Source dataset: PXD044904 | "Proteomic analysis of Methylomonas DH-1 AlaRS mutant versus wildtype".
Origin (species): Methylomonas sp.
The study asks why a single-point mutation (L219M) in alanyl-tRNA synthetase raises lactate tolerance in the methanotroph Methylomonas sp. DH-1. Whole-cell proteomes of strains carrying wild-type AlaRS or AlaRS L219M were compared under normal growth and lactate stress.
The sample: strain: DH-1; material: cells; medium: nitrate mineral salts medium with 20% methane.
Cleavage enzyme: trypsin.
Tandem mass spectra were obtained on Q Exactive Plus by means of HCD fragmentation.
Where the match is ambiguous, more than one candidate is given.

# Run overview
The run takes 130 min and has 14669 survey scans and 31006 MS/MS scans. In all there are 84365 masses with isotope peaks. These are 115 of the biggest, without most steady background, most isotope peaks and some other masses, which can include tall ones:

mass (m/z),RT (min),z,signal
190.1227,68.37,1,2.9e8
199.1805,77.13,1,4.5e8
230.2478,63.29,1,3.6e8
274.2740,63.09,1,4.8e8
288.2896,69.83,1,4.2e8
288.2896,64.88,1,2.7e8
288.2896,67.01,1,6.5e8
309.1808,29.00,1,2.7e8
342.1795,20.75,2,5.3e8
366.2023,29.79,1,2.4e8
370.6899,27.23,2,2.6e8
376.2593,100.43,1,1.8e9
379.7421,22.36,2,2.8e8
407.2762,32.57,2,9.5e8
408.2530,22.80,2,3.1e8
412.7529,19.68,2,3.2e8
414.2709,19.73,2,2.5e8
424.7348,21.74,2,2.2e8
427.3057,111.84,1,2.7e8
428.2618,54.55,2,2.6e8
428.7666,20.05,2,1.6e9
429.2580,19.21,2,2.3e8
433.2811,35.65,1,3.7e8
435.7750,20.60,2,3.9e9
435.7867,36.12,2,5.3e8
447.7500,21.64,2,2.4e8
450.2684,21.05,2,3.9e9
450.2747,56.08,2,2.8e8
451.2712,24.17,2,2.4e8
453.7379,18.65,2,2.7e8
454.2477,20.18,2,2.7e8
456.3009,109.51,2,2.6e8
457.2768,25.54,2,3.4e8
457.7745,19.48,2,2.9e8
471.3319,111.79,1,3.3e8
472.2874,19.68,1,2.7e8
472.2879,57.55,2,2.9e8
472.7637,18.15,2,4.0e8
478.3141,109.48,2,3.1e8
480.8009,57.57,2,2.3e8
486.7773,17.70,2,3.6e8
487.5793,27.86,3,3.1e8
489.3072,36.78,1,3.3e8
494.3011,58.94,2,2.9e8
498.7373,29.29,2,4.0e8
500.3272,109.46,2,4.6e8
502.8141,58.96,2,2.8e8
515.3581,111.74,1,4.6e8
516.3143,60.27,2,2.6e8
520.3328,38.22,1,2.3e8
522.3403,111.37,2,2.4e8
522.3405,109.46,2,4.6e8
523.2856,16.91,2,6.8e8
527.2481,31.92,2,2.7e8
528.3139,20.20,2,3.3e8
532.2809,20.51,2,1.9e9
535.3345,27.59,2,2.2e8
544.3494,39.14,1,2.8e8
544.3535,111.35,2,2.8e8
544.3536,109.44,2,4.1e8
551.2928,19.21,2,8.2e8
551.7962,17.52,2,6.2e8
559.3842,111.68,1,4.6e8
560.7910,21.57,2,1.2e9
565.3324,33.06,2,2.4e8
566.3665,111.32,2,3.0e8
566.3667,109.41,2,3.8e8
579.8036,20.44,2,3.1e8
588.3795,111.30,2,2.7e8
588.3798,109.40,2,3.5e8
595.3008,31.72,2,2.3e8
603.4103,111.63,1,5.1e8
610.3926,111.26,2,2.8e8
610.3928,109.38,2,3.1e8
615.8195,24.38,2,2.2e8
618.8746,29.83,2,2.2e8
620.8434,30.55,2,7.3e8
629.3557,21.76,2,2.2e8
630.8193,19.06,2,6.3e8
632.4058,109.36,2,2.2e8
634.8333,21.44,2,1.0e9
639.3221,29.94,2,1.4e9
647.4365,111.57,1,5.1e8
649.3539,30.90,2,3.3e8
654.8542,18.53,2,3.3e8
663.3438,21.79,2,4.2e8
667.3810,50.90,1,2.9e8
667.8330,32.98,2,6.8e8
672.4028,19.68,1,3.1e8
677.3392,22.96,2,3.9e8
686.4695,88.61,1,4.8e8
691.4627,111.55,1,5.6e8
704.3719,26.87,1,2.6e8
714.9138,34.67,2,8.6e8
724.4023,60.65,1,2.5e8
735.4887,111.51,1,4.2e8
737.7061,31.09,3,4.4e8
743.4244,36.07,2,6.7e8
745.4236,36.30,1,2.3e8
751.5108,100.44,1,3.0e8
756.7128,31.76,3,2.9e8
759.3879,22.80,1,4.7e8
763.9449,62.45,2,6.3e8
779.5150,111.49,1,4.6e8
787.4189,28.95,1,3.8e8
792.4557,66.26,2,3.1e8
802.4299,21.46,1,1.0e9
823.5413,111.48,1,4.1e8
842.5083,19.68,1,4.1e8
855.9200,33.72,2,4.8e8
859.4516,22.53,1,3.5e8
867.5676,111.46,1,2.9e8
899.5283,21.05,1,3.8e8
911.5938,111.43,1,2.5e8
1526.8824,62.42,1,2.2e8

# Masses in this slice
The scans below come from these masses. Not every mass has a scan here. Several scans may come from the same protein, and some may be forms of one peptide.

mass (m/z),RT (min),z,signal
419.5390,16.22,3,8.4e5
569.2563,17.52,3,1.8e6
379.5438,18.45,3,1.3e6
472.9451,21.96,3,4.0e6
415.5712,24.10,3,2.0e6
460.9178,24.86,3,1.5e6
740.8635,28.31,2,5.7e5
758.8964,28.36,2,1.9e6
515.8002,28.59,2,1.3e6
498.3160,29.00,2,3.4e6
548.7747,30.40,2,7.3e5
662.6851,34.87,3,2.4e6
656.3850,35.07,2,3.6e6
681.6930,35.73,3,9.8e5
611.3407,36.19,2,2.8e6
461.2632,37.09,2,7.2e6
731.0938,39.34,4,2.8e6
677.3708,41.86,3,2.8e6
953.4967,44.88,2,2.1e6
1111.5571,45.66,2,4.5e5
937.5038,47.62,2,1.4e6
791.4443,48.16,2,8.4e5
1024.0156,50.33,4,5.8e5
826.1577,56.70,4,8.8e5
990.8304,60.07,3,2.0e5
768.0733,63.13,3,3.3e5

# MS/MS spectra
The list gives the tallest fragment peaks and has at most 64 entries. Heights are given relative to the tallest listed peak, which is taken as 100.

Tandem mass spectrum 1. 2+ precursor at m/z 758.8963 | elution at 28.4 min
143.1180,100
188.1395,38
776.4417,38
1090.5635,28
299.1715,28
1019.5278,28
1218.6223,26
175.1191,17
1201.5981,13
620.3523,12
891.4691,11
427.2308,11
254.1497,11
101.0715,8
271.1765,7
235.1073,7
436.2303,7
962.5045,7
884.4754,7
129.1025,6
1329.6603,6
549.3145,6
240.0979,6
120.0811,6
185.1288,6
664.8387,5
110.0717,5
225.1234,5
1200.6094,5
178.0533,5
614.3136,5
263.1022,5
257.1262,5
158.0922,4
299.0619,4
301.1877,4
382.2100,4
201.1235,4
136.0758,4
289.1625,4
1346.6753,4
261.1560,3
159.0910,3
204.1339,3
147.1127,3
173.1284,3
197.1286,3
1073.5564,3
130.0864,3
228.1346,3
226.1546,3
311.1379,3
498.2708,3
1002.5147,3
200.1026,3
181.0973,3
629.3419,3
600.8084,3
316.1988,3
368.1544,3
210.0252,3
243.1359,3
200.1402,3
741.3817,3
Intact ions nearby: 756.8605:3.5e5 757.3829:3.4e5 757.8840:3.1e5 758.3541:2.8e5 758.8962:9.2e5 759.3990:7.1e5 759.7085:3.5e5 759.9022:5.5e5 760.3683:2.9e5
Peak identities:
101.07  imm(Q)
120.08  imm(F)
143.12  a1+
158.09  y1-NH3+
175.12  y1+
185.13  int AL
200.10  int QA
228.13  int GVA
257.13  int QQ
271.18  a2+
289.16  y2+
299.17  b2+
427.23  b3+
436.23  y3+
498.27  b4+
549.31  y4+
600.81  y12-H2O++
620.35  y5+
664.84  y13-H2O++
776.44  y7+
891.47  y8+
962.50  y9+
1019.53  y10+
1090.56  y11+
1200.61  y12-H2O+
1201.60  y12-NH3+
1218.62  y12+
1329.66  y13-NH3+
1346.68  y13+
Proposed peptide: (cam)-LQQAGADGVALFNR
Confidence in the match: 85%
Could also be: nothing close

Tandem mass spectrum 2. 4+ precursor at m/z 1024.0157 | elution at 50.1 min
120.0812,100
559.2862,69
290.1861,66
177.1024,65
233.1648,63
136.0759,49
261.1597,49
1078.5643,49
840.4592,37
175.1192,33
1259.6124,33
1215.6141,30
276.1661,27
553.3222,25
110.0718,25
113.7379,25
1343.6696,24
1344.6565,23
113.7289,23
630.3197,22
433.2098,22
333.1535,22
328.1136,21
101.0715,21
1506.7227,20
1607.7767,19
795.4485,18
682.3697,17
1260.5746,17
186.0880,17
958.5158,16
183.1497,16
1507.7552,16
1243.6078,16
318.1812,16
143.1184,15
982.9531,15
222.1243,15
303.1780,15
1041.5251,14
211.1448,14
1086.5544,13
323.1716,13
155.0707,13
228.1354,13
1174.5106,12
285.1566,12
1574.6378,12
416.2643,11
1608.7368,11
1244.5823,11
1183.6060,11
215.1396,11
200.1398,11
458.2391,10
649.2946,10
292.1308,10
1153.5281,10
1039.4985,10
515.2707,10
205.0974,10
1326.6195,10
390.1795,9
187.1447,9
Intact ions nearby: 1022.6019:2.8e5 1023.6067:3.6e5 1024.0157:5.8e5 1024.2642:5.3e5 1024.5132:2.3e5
Peak identities:
101.07  imm(Q)
110.07  imm(H)
120.08  imm(F)
136.08  imm(Y)
175.12  y1+
177.10  int FG-CO
183.15  int PL-CO
186.09  int GQ
187.14  int LT-CO
205.10  int FG
211.14  int PL
215.14  int LT
228.14  int GIG
233.16  a2+
261.16  b2+
292.13  int YQ
303.18  y2+
318.18  int LFG
323.17  int PPQ
333.15  int FGQ
390.18  int FGQG
416.26  y3+
553.32  y4+
682.37  y5+
795.45  y6+
958.52  y7+
1078.56  y17++
1215.61  y9+
1343.67  y10+
1506.72  y11+
1607.78  y12+
Proposed peptide: FLFGQGIGYGEADSFHPLPPQILTYQEQYLEHLQR isolated at M+1
Confidence in the match: 90%
Could also be: nothing close

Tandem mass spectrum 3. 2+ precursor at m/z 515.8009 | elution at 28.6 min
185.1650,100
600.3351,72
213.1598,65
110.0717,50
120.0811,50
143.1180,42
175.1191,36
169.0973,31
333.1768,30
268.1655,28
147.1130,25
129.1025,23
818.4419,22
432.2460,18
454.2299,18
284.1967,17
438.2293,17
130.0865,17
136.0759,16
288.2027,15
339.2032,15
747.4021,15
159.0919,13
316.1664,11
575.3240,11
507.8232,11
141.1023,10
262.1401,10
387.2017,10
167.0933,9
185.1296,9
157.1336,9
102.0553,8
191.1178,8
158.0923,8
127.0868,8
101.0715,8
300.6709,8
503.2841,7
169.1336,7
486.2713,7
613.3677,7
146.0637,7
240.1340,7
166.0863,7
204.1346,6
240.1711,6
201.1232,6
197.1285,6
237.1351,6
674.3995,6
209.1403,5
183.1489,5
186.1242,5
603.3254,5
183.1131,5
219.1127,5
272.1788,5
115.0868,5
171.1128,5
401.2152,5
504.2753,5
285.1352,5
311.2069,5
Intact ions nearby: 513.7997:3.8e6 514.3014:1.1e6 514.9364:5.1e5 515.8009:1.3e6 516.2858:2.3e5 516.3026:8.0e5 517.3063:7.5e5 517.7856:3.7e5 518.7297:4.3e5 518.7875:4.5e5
Peak identities:
120.08  imm(F)
129.10  y1-H2O+
130.09  y1-NH3+
141.10  int PA-CO
143.12  int AV-CO
147.11  y1+
157.13  int LA-CO
169.10  int PA
171.11  int AV
185.13  int LA
185.17  a2+
191.12  int AF-CO
213.16  b2+
219.11  int AF
262.14  y2+
268.17  int PAV
284.20  b3+
300.67  y6++
316.17  int AFP
333.18  y3+
339.20  int PAVA
387.20  int AFPA
401.22  y8-NH3++
432.25  y4+
454.23  int PAVAD
503.28  y5+
600.34  y6+
747.40  y7+
818.44  y8+
Proposed peptide: VLAFPAVADK
Confidence in the match: 99%
Could also be: nothing close

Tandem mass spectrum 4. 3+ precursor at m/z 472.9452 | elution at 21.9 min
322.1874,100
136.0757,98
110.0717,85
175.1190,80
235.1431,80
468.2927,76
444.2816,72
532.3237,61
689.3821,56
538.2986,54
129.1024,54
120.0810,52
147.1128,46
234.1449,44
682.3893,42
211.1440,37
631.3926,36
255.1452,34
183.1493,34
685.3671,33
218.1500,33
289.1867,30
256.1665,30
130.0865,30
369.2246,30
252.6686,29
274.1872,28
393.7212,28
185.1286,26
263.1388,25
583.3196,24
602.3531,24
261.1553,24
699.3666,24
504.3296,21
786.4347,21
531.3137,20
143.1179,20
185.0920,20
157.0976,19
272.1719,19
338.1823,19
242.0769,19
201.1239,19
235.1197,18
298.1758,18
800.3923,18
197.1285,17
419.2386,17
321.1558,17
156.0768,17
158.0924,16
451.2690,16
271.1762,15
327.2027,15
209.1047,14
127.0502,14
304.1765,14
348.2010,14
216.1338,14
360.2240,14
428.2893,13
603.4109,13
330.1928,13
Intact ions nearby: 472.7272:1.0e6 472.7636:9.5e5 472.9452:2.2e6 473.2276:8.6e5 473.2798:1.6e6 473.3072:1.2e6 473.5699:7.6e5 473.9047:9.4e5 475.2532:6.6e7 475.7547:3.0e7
Peak identities:
110.07  imm(H)
129.10  y1-H2O+
130.09  y1-NH3+
147.11  y1+
185.13  b2+
216.13  y2-H2O+
234.14  y2+
298.18  int SPL
304.18  b3-H2O+
322.19  b3+
348.20  int HPL
393.72  y8++
419.24  b4+
444.28  y4+
504.33  a5+
531.31  y5+
532.32  b5+
602.35  y6+
631.39  b6+
689.38  y7+
786.43  y8+
Proposed peptide: LAHPLVPSASPLSK
Confidence in the match: 99%
Could also be: nothing close
Likely interfering peptide: YVVDVPPR [z=2] - y1+ 175.12, b2+ 263.14, y2+ 272.17, y3+ 369.22, y4+ 468.29, y5+ 583.32, y6+ 682.39

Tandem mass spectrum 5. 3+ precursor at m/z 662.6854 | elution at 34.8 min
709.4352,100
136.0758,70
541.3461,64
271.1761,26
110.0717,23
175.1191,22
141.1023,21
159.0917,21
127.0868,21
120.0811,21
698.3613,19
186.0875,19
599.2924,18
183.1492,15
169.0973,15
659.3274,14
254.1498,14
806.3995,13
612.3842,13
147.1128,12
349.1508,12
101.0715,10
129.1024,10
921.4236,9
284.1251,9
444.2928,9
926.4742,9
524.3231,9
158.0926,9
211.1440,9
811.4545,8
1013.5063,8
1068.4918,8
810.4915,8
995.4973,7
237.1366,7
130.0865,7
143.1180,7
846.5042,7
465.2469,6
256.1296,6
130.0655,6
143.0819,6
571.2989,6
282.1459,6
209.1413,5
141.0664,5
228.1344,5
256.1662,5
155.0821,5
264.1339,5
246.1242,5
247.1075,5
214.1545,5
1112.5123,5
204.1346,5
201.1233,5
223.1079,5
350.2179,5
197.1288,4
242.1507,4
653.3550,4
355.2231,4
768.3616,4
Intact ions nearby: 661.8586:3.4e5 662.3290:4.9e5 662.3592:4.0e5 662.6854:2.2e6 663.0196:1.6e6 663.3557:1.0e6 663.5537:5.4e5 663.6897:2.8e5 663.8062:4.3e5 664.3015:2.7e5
Peak identities:
110.07  imm(H)
127.09  int PG-CO
136.08  imm(Y)
141.10  int PA-CO
155.08  int PG
158.09  a2+
169.10  int PA
175.12  y1+
186.09  b2+
209.14  int HV-CO
237.14  int HV
254.15  int PGV
271.18  y5++
349.15  b3+
350.22  int IHV
355.22  y7++
444.29  y4+
465.25  int HVLD
524.32  y5-NH3+
541.35  y5+
571.30  a5+
599.29  b5+
612.38  y6+
698.36  b6+
709.44  y7+
810.49  y8+
811.45  b7+
926.47  b8+
995.50  b9-H2O+
1013.51  b9+
Proposed peptide: ANYIHVLDSYTPAPGVLR
Confidence in the match: 99%
Could also be: nothing close

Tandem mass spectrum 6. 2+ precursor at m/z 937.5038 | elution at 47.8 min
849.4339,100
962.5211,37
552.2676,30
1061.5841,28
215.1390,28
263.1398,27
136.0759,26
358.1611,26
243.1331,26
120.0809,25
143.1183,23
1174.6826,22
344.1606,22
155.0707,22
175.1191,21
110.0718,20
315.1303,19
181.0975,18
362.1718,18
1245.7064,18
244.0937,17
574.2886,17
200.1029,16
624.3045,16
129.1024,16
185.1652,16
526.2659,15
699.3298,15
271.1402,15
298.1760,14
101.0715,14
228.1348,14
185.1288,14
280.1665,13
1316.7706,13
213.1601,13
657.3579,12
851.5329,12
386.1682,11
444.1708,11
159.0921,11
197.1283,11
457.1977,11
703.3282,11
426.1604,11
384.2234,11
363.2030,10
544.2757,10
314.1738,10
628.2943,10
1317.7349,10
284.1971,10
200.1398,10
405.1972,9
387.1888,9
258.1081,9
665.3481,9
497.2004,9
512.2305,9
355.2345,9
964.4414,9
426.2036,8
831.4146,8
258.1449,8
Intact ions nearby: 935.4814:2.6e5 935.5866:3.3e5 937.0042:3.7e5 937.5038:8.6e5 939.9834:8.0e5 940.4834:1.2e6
Peak identities:
120.08  imm(F)
129.10  y1-H2O+
200.10  int AGA
215.14  a2+
243.13  b2+
244.09  int DAG
258.14  y2-H2O+
271.14  int AGAA
280.17  int LPS-H2O
284.20  int AIV
298.18  int LPS
315.13  int DAGA
355.23  int AAIV
358.16  b3+
387.19  y3-H2O+
405.20  y3+
552.27  y4+
574.29  int PSLFE
628.29  b7+
665.35  y5+
699.33  b8+
703.33  int PSLFEE
831.41  y7-H2O+
849.43  y7+
962.52  y8+
1061.58  y9+
1174.68  y10+
1245.71  y11+
Proposed peptide: LEDAGAAAIVLPSLFEEK isolated at M+1
Confidence in the match: 99%
Could also be: nothing close

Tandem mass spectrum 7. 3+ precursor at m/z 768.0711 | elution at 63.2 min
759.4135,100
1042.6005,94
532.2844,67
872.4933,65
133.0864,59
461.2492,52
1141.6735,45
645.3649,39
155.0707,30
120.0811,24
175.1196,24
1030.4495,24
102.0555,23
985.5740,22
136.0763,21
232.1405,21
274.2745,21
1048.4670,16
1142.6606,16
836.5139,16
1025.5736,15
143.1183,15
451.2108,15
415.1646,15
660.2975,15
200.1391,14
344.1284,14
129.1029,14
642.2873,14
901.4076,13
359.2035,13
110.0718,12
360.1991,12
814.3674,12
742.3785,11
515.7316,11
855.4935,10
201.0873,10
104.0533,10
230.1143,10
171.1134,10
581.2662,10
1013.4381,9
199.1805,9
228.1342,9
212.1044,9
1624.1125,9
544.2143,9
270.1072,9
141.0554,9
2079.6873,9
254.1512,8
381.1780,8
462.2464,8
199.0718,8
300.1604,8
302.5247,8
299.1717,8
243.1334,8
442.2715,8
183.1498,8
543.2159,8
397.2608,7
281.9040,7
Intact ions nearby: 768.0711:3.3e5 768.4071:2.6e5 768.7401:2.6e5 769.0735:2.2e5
Peak identities:
102.06  imm(E)
104.05  imm(M)
143.12  int GL-CO
171.11  int GL
175.12  y1+
200.14  int LN-CO
201.09  int AE
212.10  b2-H2O+
228.13  int LN
230.11  b2+
232.14  y2+
243.13  int EI
299.17  int NLA
344.13  b3-NH3+
360.20  y3+
415.16  b4-NH3+
461.25  y4+
532.28  y5+
543.22  b5-H2O+
544.21  b5-NH3+
642.29  b6-H2O+
645.36  y6+
660.30  b6+
742.38  y7-NH3+
759.41  y7+
814.37  b8-H2O+
872.49  y8+
901.41  b9-H2O+
985.57  y9+
1025.57  y10-NH3+
1030.45  b10-H2O+
1042.60  y10+
1048.47  b10+
1141.67  y11+
Proposed peptide: QTMAEVTASEIVGLLNLATQGR
Confidence in the match: 99%
Could also be: nothing close

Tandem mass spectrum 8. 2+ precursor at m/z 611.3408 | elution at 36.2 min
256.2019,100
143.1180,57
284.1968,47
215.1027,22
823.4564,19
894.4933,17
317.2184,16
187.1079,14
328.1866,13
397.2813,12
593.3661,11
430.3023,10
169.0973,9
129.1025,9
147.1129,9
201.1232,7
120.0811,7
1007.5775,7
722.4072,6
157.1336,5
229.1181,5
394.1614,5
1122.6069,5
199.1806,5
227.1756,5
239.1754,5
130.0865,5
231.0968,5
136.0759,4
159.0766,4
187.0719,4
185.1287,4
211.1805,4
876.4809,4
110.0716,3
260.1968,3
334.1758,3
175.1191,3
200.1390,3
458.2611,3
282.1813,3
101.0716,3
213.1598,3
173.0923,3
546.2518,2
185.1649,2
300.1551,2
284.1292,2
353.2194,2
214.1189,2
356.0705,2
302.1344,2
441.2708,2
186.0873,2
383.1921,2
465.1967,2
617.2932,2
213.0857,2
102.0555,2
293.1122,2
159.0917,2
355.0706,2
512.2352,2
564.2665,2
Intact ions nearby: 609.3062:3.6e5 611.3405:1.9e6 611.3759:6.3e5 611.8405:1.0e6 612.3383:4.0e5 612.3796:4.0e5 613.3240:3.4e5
Peak identities:
102.06  imm(E)
129.10  y1-H2O+
130.09  y1-NH3+
136.08  imm(Y)
147.11  y1+
187.11  a2+
215.10  b2+
260.20  y2+
284.20  int LGL
300.16  int DLA
302.13  int ATE
317.22  y3+
328.19  b3+
334.18  int YLG
394.16  int TEY
430.30  y4+
465.20  int ATEY
593.37  y5+
722.41  y6+
823.46  y7+
876.48  y8-H2O+
894.49  y8+
1007.58  y9+
1122.61  y10+
Proposed peptide: VDLATEYLGLK
Confidence in the match: 99%
Could also be: nothing close

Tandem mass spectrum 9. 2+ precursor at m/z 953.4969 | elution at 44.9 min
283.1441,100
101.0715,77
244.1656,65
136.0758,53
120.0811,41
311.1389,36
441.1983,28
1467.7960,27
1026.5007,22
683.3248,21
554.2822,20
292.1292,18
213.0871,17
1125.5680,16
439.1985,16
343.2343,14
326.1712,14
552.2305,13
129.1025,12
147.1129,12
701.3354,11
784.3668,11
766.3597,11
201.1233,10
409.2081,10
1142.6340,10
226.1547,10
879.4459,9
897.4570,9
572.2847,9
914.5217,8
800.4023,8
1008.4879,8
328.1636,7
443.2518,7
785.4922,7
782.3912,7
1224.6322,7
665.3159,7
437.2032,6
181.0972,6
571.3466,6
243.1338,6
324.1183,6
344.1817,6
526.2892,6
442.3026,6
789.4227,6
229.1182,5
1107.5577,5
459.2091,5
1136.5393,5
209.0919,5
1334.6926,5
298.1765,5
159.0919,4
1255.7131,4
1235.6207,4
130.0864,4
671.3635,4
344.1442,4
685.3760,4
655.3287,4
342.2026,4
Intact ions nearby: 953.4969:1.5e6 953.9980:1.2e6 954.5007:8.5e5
Peak identities:
101.07  imm(Q)
120.08  imm(F)
129.10  y1-H2O+
130.09  y1-NH3+
136.08  imm(Y)
147.11  y1+
201.12  int DI-CO
213.09  int PD
226.15  y2-H2O+
229.12  int DI
243.13  int LE
244.17  y2+
283.14  a2+
292.13  int YQ
311.14  b2+
326.17  int PDI
342.20  int IDL
343.23  y3+
344.14  int DID
344.18  int LET
439.20  b3+
441.20  int PDID
442.30  y4+
443.25  int TLEV
459.21  int DLET
554.28  int PDIDL
571.35  y5+
683.32  int PDIDLE
789.42  y14-H2O++
914.52  y8+
1142.63  y10+
1255.71  y11+
1467.80  y13+
Proposed peptide: FYQPDIDLETLEVVPK
Confidence in the match: 99%
Could also be: nothing close

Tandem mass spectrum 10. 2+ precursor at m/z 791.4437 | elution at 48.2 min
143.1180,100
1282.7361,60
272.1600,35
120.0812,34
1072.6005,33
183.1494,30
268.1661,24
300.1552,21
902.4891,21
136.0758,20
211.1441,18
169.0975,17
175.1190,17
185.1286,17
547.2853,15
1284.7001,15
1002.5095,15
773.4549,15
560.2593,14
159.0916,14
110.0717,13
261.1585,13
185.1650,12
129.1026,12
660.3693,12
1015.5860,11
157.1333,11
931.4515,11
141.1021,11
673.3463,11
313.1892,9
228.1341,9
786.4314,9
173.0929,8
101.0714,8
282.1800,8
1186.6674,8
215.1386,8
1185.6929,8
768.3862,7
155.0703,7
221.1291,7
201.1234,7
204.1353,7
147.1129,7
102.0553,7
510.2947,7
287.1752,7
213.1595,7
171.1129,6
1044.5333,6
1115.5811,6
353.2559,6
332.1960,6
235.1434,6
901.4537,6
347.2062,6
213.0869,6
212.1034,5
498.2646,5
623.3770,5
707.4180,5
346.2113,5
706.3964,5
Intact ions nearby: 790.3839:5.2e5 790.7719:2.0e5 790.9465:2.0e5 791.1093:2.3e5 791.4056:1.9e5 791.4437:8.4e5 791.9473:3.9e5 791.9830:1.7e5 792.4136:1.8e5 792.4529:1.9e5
Peak identities:
102.06  imm(E)
143.12  a1+
157.13  int IA-CO
171.11  b1+
173.09  int TA
175.12  y1+
183.15  int PL-CO
185.13  int IA
211.14  int PL
268.17  int PLG
272.16  a2+
300.16  b2+
347.21  y3+
510.29  b4+
547.29  y5+
623.38  int PLGLEL
660.37  y6+
706.40  y13++
773.45  y7+
902.49  y8+
1015.59  y9+
1072.60  y10+
1185.69  y11+
1282.74  y12+
Proposed peptide: (cam)-LEPLGLELIAETAR
Confidence in the match: 85%
Could also be: nothing close

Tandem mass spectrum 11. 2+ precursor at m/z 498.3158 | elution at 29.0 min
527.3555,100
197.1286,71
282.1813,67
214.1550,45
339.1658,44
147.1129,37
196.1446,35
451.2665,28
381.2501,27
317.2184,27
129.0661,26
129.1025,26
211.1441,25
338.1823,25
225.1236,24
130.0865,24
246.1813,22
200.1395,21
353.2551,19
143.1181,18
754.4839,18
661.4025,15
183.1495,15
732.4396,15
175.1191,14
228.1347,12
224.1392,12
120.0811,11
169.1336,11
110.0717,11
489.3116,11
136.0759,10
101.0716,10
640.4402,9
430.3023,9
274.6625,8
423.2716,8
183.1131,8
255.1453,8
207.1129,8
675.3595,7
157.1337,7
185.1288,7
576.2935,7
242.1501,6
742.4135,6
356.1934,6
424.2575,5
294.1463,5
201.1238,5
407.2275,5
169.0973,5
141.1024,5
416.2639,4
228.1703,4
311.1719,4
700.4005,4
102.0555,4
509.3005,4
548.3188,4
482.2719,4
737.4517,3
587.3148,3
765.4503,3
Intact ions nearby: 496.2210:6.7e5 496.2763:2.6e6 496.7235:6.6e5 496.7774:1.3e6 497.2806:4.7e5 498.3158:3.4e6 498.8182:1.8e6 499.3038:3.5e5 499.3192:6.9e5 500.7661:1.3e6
Peak identities:
101.07  a1+
129.10  y1-H2O+
130.09  y1-NH3+
147.11  y1+
157.13  int LA-CO
183.15  int IP-CO
185.13  int LA
200.14  int IN-CO
211.14  int IP
214.16  a2+
224.14  b2-H2O+
225.12  b2-NH3+
228.13  int IN
228.17  y2-H2O+
242.15  b2+
246.18  y2+
282.18  int PLA
317.22  y3+
338.18  b3-H2O+
339.17  b3-NH3+
356.19  b3+
381.25  int PLAV
430.30  y4+
451.27  b4-H2O+
489.31  parent-H2O++
527.36  y5+
548.32  b5-H2O+
640.44  y6+
661.40  b6-H2O+
732.44  b7-H2O+
737.45  y7-NH3+
754.48  y7+
Proposed peptide: QINIPLAVK
Confidence in the match: 99%
Could also be: nothing close

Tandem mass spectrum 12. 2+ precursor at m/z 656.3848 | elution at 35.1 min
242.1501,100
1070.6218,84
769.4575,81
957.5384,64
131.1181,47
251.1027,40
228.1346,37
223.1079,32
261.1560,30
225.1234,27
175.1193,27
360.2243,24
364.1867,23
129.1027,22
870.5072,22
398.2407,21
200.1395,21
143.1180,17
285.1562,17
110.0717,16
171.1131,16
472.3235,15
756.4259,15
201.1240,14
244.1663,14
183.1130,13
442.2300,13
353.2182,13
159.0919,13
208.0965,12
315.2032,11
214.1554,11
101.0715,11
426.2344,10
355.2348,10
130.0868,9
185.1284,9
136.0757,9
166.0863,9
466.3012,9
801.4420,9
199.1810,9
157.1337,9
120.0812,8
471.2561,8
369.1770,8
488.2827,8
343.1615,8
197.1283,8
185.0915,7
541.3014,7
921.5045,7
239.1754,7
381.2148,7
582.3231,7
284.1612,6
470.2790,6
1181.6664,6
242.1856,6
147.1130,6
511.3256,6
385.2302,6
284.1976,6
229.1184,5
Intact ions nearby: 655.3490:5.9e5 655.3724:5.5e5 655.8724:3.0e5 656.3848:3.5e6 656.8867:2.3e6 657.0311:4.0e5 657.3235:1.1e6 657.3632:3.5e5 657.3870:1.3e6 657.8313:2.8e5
Peak identities:
101.07  imm(Q)
175.12  y1+
214.16  a2+
225.12  b2-NH3+
242.15  b2+
355.23  b3+
369.18  int PAEA
385.23  y7++
472.32  y4+
769.46  y7+
870.51  y8+
957.54  y9+
1070.62  y10+
Proposed peptide: LQLSTPAEALLR
Confidence in the match: 95%
Could also be: nothing close

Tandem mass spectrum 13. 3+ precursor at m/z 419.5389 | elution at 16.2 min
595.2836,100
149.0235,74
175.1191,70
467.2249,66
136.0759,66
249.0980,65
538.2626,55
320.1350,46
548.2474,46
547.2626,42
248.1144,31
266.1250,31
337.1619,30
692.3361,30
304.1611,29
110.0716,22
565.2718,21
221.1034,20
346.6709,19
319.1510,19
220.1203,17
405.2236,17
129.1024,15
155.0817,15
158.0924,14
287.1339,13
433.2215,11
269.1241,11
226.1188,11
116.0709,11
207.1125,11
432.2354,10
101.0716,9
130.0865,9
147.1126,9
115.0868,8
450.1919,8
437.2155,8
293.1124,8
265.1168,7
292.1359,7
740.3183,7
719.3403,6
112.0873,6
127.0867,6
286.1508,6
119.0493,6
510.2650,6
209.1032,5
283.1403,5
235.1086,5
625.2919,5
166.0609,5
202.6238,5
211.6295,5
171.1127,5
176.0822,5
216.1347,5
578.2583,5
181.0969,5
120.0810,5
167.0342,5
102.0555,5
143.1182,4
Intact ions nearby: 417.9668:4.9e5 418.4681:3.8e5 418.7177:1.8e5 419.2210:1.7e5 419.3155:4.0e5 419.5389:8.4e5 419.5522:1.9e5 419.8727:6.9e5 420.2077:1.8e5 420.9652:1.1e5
Peak identities:
101.07  a1+
102.06  imm(E)
110.07  imm(H)
112.09  imm(R-NH3)
127.09  int PG-CO
136.08  imm(Y)
155.08  int PG
158.09  y1-NH3+
175.12  y1+
207.11  int AY-CO
209.10  int HA
226.12  int PGA
235.11  int AY
248.11  b2-H2O+
249.10  b2-NH3+
265.12  int YE-CO
266.13  b2+
283.14  b5++
286.15  y2-H2O+
287.13  y2-NH3+
293.11  int YE
304.16  y2+
319.15  b3-H2O+
320.14  b3-NH3+
337.16  b3+
346.67  y6++
432.24  b4-H2O+
433.22  b4-NH3+
437.22  int HAID
467.22  y3+
538.26  y4+
547.26  b5-H2O+
548.25  b5-NH3+
565.27  b5+
578.26  y5-NH3+
595.28  y5+
692.34  y6+
719.34  b7+
Proposed peptide: QHAIDPGAYER
Confidence in the match: 99%
Could also be: nothing close

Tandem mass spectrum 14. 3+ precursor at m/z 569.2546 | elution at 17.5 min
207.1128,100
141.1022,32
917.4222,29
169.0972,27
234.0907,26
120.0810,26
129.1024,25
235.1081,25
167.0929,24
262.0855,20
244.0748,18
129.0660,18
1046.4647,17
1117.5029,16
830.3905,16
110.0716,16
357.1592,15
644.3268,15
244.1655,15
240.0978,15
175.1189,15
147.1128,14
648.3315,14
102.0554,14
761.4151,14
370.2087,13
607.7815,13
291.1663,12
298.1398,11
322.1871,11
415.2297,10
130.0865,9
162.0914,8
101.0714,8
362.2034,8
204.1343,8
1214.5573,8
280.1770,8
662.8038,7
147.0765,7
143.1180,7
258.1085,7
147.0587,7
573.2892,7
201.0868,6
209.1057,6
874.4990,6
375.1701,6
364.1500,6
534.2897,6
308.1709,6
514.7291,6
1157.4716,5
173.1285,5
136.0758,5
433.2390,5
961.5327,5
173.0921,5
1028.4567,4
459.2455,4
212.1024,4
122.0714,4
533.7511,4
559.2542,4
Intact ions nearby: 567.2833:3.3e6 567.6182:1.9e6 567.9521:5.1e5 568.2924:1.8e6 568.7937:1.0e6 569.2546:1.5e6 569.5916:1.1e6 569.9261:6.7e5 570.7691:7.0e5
Peak identities:
101.07  imm(Q)
102.06  imm(E)
110.07  imm(H)
120.08  imm(F)
141.10  int PA-CO
169.10  int PA
173.09  int AE-CO
175.12  y1+
201.09  int AE
207.11  a2+
235.11  b2+
240.10  int EQ-H2O
258.11  int EQ
298.14  int PAE
322.19  y2+
364.15  b3+
459.25  y3+
514.73  y9-H2O++
559.25  y10++
573.29  y4+
607.78  y11++
644.33  y5+
662.80  y12-H2O++
830.39  y7+
917.42  y8+
1028.46  y9-H2O+
1046.46  y9+
1117.50  y10+
1214.56  y11+
Proposed peptide: SFEQPAESGEANHFR
Confidence in the match: 99%
Could also be: nothing close

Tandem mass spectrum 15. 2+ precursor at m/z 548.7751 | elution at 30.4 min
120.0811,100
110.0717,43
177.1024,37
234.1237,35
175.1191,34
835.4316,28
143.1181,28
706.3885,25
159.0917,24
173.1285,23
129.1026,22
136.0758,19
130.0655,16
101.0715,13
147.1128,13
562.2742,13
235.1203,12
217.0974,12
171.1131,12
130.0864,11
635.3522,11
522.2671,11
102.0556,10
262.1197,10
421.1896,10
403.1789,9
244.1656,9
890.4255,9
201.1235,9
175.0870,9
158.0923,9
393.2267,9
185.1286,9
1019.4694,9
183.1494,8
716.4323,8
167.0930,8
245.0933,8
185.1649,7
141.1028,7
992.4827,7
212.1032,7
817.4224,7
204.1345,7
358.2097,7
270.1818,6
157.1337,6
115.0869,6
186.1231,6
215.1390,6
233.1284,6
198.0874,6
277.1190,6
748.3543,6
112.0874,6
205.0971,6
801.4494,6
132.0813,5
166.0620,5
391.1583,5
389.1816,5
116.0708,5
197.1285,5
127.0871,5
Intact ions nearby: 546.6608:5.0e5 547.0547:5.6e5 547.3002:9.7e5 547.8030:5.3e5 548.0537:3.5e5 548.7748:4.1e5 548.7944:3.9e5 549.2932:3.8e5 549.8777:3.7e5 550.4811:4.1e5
Peak identities:
102.06  imm(E)
112.09  imm(R-NH3)
120.08  imm(F)
158.09  y1-NH3+
175.12  y1+
234.12  a2+
245.09  b2-NH3+
262.12  b2+
391.16  b3+
393.23  y3+
522.27  y4+
635.35  y5+
706.39  y6+
817.42  y7-H2O+
835.43  y7+
Proposed peptide: NFEALEFAR
Confidence in the match: 99%
Could also be: nothing close

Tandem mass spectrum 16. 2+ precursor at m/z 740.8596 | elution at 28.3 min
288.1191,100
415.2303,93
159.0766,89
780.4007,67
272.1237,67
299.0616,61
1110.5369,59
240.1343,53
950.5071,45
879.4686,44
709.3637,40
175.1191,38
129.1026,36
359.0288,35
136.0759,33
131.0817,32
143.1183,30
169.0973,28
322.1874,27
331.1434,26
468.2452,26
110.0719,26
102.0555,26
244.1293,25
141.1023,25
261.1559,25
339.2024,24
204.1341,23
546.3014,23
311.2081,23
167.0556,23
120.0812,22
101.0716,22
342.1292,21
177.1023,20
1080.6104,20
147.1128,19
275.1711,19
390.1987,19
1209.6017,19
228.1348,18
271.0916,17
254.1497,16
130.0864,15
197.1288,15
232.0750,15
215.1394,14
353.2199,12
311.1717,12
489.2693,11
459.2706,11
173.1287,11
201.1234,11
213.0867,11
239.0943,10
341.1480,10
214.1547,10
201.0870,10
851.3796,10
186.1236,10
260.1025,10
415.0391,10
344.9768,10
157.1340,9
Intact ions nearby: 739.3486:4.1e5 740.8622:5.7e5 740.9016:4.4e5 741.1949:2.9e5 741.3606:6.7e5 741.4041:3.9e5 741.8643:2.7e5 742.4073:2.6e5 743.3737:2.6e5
Peak identities:
136.08  imm(Y)
175.12  y1+
244.13  a3+
272.12  b3+
331.14  int VC(cam)A
459.27  y4+
546.30  y5+
709.36  y6+
780.40  y7+
879.47  y8+
950.51  y9+
1110.54  y10+
1209.60  y11+
Proposed peptide: DGVVC(cam)AVAYSGINR
Confidence in the match: 90%
Could also be: nothing close

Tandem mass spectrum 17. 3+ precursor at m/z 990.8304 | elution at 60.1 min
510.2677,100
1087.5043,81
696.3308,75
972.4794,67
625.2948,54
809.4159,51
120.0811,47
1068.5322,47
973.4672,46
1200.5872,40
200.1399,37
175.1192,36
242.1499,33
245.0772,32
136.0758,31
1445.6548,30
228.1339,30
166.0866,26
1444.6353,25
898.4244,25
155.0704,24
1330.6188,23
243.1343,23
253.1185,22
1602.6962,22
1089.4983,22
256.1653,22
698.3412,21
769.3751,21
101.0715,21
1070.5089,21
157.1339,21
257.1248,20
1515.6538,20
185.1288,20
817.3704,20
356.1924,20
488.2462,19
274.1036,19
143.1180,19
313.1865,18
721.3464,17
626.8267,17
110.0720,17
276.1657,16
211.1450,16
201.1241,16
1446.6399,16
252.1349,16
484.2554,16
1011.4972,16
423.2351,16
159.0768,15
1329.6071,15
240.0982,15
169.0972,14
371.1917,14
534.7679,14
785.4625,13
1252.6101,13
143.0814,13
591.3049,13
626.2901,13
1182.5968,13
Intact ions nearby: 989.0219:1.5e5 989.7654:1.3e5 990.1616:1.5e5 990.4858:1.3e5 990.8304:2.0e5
Peak identities:
101.07  imm(Q)
120.08  imm(F)
136.08  imm(Y)
143.08  b2+
157.13  int AL-CO
159.08  int SA
175.12  y1+
185.13  int AL
201.12  int LS
242.15  int GLA
243.13  int LE
245.08  int DE
256.17  b3+
257.12  int ANA
274.10  int SAD
276.17  y2+
371.19  int LEQ
423.24  y3+
510.27  y4+
625.29  y5+
696.33  y6+
698.34  b7+
769.38  b8+
809.42  y7+
898.42  b9+
972.48  y8+
1011.50  b10+
1068.53  b11+
1087.50  y9+
1200.59  y10+
Proposed peptide: AALEQANAELGLALSADEIDYLADSFTR isolated at M+3
Confidence in the match: 99%
Could also be: nothing close

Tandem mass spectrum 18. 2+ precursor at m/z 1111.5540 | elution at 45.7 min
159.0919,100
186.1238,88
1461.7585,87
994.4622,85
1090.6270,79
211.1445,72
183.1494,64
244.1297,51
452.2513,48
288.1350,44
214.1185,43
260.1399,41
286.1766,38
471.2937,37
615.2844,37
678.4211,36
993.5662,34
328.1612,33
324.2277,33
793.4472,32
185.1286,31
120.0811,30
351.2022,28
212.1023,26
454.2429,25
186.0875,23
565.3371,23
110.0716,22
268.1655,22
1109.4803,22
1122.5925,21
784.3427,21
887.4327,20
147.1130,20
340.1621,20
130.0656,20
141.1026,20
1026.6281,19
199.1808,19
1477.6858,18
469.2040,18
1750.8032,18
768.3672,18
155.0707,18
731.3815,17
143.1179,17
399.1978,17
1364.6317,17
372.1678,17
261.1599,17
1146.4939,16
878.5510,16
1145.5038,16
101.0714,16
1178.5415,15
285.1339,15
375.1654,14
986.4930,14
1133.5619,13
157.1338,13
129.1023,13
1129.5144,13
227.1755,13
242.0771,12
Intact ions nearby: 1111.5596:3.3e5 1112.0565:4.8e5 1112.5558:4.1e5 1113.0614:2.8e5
Peak identities:
101.07  imm(Q)
120.08  imm(F)
129.10  y1-H2O+
147.11  y1+
157.13  a2+
159.09  imm(W)
185.13  b2+
268.17  b3-H2O+
286.18  b3+
340.16  int PNQ
351.20  y3+
375.17  int TWS
452.25  y4+
454.24  b4-H2O+
469.20  int PNQE
565.34  y5+
678.42  y6+
731.38  y13++
793.45  y7+
993.57  y9+
1122.59  y10+
1461.76  y13+
Proposed peptide: IATWSSDPNQESLDLLTGFK
Confidence in the match: 99%
Could also be: nothing close

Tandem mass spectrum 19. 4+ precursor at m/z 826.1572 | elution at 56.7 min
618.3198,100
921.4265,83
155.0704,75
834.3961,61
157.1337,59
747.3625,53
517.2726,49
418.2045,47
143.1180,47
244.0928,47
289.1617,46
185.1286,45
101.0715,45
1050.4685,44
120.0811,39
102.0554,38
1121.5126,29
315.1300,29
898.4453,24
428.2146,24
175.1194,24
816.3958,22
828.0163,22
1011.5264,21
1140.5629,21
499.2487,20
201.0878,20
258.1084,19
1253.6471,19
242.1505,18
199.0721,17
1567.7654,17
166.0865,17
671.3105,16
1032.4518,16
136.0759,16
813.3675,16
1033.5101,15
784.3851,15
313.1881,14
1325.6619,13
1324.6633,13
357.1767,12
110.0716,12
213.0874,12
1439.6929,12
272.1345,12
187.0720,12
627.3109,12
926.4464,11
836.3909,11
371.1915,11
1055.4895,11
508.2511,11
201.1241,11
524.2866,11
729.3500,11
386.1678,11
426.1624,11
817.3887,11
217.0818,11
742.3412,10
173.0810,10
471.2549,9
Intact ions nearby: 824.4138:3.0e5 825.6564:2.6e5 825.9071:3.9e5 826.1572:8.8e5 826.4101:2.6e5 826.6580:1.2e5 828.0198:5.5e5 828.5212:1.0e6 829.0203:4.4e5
Peak identities:
101.07  imm(Q)
102.06  imm(E)
110.07  imm(H)
136.08  imm(Y)
157.13  a2+
175.12  y1+
185.13  b2+
187.07  int DA
199.07  int ES-H2O
201.09  int AE
201.12  int TV
217.08  int ES
242.15  int LQ
244.09  int QD
258.11  int ADA
272.13  y2-NH3+
289.16  y2+
313.19  b3+
315.13  int QDA
357.18  int LQD
371.19  int ADAL
418.20  y3+
428.21  b4+
471.25  a5+
499.25  b5+
517.27  y4+
618.32  y5+
627.31  b7+
729.35  y6-H2O+
742.34  b8+
747.36  y6+
813.37  b9+
816.40  y7-H2O+
834.40  y7+
921.43  y8+
926.45  b10+
1032.45  y9-H2O+
1033.51  b20++
1050.47  y9+
1055.49  b11+
1121.51  y10+
Proposed peptide: ALQDAGADALELNIYHLAADIAESSETVENR isolated at M+2
Confidence in the match: 99%
Could also be: nothing close

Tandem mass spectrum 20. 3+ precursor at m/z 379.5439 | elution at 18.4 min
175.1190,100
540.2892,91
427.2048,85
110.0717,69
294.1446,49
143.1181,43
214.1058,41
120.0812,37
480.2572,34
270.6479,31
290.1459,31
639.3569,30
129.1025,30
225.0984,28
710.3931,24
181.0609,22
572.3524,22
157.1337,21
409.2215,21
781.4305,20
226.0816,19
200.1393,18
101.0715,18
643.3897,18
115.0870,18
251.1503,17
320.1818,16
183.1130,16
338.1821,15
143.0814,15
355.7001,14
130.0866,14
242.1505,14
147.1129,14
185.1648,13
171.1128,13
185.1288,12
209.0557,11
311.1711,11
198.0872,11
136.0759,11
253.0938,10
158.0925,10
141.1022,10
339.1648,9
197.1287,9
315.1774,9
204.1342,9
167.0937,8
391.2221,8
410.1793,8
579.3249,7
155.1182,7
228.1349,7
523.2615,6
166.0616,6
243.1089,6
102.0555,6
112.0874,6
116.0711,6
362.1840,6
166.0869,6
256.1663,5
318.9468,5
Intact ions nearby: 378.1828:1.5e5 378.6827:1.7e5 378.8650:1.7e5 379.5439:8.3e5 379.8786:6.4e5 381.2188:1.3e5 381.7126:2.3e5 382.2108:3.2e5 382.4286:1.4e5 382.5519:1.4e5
Peak identities:
101.07  a1+
110.07  imm(H)
112.09  imm(R-NH3)
115.09  int AA-CO
143.08  int AA
143.12  int AV-CO
157.13  int IA-CO
158.09  y1-NH3+
171.11  int AV
175.12  y1+
185.13  int IA
200.14  int NI-CO
214.11  y3++
225.10  b2-H2O+
226.08  b2-NH3+
228.13  int NI
242.15  int AAV
243.11  b2+
251.15  int LH
253.09  int HD
256.17  int IAA
270.65  y4++
290.15  y2+
320.18  y5++
338.18  b3-H2O+
339.16  b3-NH3+
355.70  y6++
391.22  y7++
409.22  b4-H2O+
410.18  y3-NH3+
427.20  y3+
480.26  b5-H2O+
523.26  y4-NH3+
540.29  y4+
579.32  b6-H2O+
639.36  y5+
710.39  y6+
781.43  y7+
Proposed peptide: QNIAAVLHDR
Confidence in the match: 99%
Could also be: nothing close

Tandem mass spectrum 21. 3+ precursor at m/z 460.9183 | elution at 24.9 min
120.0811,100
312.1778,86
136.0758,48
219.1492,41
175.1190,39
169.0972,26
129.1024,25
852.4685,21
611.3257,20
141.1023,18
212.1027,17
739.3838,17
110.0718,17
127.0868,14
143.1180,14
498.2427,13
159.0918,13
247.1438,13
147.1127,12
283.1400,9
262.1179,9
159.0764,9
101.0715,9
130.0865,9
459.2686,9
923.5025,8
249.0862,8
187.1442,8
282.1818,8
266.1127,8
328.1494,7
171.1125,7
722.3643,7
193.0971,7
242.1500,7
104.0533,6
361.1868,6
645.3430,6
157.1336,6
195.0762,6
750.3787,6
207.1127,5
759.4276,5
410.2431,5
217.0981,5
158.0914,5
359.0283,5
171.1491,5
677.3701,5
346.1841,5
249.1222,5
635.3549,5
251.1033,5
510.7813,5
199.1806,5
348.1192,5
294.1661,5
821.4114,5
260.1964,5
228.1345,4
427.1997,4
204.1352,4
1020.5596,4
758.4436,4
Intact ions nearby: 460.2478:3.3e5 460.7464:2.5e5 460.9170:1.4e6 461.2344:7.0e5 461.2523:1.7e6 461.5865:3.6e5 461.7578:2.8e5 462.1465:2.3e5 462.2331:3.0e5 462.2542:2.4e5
Peak identities:
101.07  imm(Q)
110.07  imm(H)
120.08  imm(F)
141.10  int PA-CO
158.09  y1-NH3+
169.10  int PA
175.12  y1+
212.10  int NP
219.15  a2+
242.15  int LQ
247.14  b2+
262.12  int FN
282.18  int PAL
283.14  int NPA
294.17  y2-H2O+
312.18  y2+
361.19  b3+
498.24  y4+
510.78  y9++
611.33  y5+
722.36  y6-NH3+
739.38  y6+
852.47  y7+
923.50  y8+
1020.56  y9+
Proposed peptide: VFNPALQLADHR
Confidence in the match: 99%
Could also be: nothing close

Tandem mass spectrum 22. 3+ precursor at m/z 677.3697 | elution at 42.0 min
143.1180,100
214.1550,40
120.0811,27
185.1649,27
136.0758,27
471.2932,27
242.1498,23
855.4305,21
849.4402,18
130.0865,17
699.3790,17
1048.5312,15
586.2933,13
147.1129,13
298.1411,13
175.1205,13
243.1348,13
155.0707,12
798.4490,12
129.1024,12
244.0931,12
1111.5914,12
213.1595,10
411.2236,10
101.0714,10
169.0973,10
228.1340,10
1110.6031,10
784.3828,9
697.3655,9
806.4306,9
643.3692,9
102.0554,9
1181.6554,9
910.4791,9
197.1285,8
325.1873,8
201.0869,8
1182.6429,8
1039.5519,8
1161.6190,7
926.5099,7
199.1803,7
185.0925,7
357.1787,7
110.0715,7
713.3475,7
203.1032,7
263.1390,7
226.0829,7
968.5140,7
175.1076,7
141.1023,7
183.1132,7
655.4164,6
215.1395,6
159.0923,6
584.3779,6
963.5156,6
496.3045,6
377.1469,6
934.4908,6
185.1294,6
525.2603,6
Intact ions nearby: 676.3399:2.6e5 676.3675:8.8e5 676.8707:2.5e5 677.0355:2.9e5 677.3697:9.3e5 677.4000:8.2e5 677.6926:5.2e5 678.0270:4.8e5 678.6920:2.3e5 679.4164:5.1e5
Peak identities:
102.06  imm(E)
120.08  imm(F)
129.10  y1-H2O+
130.09  y1-NH3+
147.11  y1+
203.10  y3++
357.18  b7++
713.35  b7+
784.38  b8+
849.44  y7+
855.43  b9+
968.51  b10+
Proposed peptide: RLEDAGAAAIVLPSLFEEK isolated at M+1
Confidence in the match: 65%
Could also be: nothing close

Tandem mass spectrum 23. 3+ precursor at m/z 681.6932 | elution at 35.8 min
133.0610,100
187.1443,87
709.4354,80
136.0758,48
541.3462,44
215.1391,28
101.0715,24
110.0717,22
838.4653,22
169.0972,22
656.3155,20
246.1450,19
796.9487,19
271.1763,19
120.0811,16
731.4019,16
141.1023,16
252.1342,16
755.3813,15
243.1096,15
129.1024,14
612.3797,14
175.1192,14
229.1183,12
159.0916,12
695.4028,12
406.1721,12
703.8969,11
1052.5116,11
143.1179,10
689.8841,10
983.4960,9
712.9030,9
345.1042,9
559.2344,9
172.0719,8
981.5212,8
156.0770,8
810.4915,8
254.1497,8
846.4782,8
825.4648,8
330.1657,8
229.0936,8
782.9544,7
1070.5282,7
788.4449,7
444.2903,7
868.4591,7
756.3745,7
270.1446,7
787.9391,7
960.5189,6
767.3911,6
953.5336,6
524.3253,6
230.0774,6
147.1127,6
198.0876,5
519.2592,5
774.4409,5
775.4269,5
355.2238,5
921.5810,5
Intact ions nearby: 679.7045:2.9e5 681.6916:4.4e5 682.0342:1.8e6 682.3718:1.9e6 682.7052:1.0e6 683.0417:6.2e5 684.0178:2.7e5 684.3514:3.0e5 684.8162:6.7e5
Against scan 5, this peptide measures about 57.02 Da heavier. Shared peaks include scan 5's y1+, y4+, y5+, y5++, y6+, y7+, y7++ and y8+. Moved by the same mass: that scan's b2+ to 243.11, b3+ to 406.17, b5+ to 656.32, b6+ to 755.38, b7+ to 868.46.
Peak identities:
101.07  a1+
110.07  imm(H)
136.08  imm(Y)
175.12  y1+
243.11  b2+
252.13  int TPA-H2O
254.15  int PGV
270.14  int TPA
271.18  y5++
355.22  y7++
406.17  b3+
444.29  y4+
519.26  b4+
524.33  y5-NH3+
541.35  y5+
612.38  y6+
656.32  b5+
709.44  y7+
755.38  b6+
810.49  y8+
868.46  b7+
983.50  b8+
1052.51  b9-H2O+
1070.53  b9+
Proposed peptide: (cam)-ANYIHVLDSYTPAPGVLR
Confidence in the match: 70%
Could also be: nothing close

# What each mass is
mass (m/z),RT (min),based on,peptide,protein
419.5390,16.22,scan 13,QHAIDPGAYER,Dihydroorotate dehydrogenase (A0A291IM72)
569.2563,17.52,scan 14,SFEQPAESGEANHFR,purL
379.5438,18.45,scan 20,QNIAAVLHDR,purL
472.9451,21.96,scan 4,LAHPLVPSASPLSK,Dihydroorotate dehydrogenase (A0A291IM72)
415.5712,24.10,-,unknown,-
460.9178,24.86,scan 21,VFNPALQLADHR,Hopanoid C-3 methylase HpnR (A0A291IDN0)
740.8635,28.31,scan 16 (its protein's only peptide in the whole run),DGVVC(cam)AVAYSGINR,Heme-binding protein (A0AA91I4L7) (rests on one peptide)
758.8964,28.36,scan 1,(cam)-LQQAGADGVALFNR,Dihydroorotate dehydrogenase (A0A291IM72)
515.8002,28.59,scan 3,VLAFPAVADK,purL
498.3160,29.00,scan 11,QINIPLAVK,Dihydroorotate dehydrogenase (A0A291IM72)
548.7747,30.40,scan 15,NFEALEFAR,Hopanoid C-3 methylase HpnR (A0A291IDN0)
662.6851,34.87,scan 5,ANYIHVLDSYTPAPGVLR,Dihydroorotate dehydrogenase (A0A291IM72)
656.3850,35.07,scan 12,LQLSTPAEALLR,Dihydroorotate dehydrogenase (A0A291IM72)
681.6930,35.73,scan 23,(cam)-ANYIHVLDSYTPAPGVLR (uncertain),"Dihydroorotate dehydrogenase (A0A291IM72), if the peptide is right"
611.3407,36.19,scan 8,VDLATEYLGLK,Dihydroorotate dehydrogenase (A0A291IM72)
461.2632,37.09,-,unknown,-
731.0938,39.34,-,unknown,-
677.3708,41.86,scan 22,RLEDAGAAAIVLPSLFEEK isolated at M+1 (uncertain),"Dihydroorotate dehydrogenase (A0A291IM72), if the peptide is right"
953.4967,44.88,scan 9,FYQPDIDLETLEVVPK,Dihydroorotate dehydrogenase (A0A291IM72)
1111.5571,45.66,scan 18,IATWSSDPNQESLDLLTGFK,recB
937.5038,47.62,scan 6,LEDAGAAAIVLPSLFEEK isolated at M+1,Dihydroorotate dehydrogenase (A0A291IM72)
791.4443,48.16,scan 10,(cam)-LEPLGLELIAETAR,Hopanoid C-3 methylase HpnR (A0A291IDN0)
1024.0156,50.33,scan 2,FLFGQGIGYGEADSFHPLPPQILTYQEQYLEHLQR isolated at M+1,Dihydroorotate dehydrogenase (A0A291IM72)
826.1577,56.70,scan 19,ALQDAGADALELNIYHLAADIAESSETVENR isolated at M+2,Dihydroorotate dehydrogenase (A0A291IM72)
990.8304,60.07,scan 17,AALEQANAELGLALSADEIDYLADSFTR isolated at M+3,purL
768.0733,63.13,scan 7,QTMAEVTASEIVGLLNLATQGR,recB

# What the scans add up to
- Scans 1, 2, 4, 5, 6, 8, 9, 11, 12, 13 and 19: 11 peptides of Dihydroorotate dehydrogenase (A1356_15070, A0A291IM72, Methylomonas koyamae). These scans cover residues 2-26, 34-51, 62-96, 123-153, 164-172, 187-228 and 309-337 of its 337 residues. Scans 22 and 23 may belong here too.
- Scans 3, 14, 17 and 20: 4 peptides of Phosphoribosylformylglycinamidine synthase (purL, A0AA91I6F4, Methylomonas koyamae). These scans cover residues 131-140, 174-201, 396-410 and 646-655 of its 1295 residues.
- Scans 7 and 18: 2 peptides of RecBCD enzyme subunit RecB (recB, A0AA91I5N9, Methylomonas koyamae). These scans cover residues 281-300 and 549-570 of its 1237 residues.
- Scans 10, 15 and 21: 3 peptides of Hopanoid C-3 methylase HpnR (A1356_01190, A0A291IDN0, Methylomonas koyamae). These scans cover residues 20-33, 314-322 and 451-462 of its 520 residues.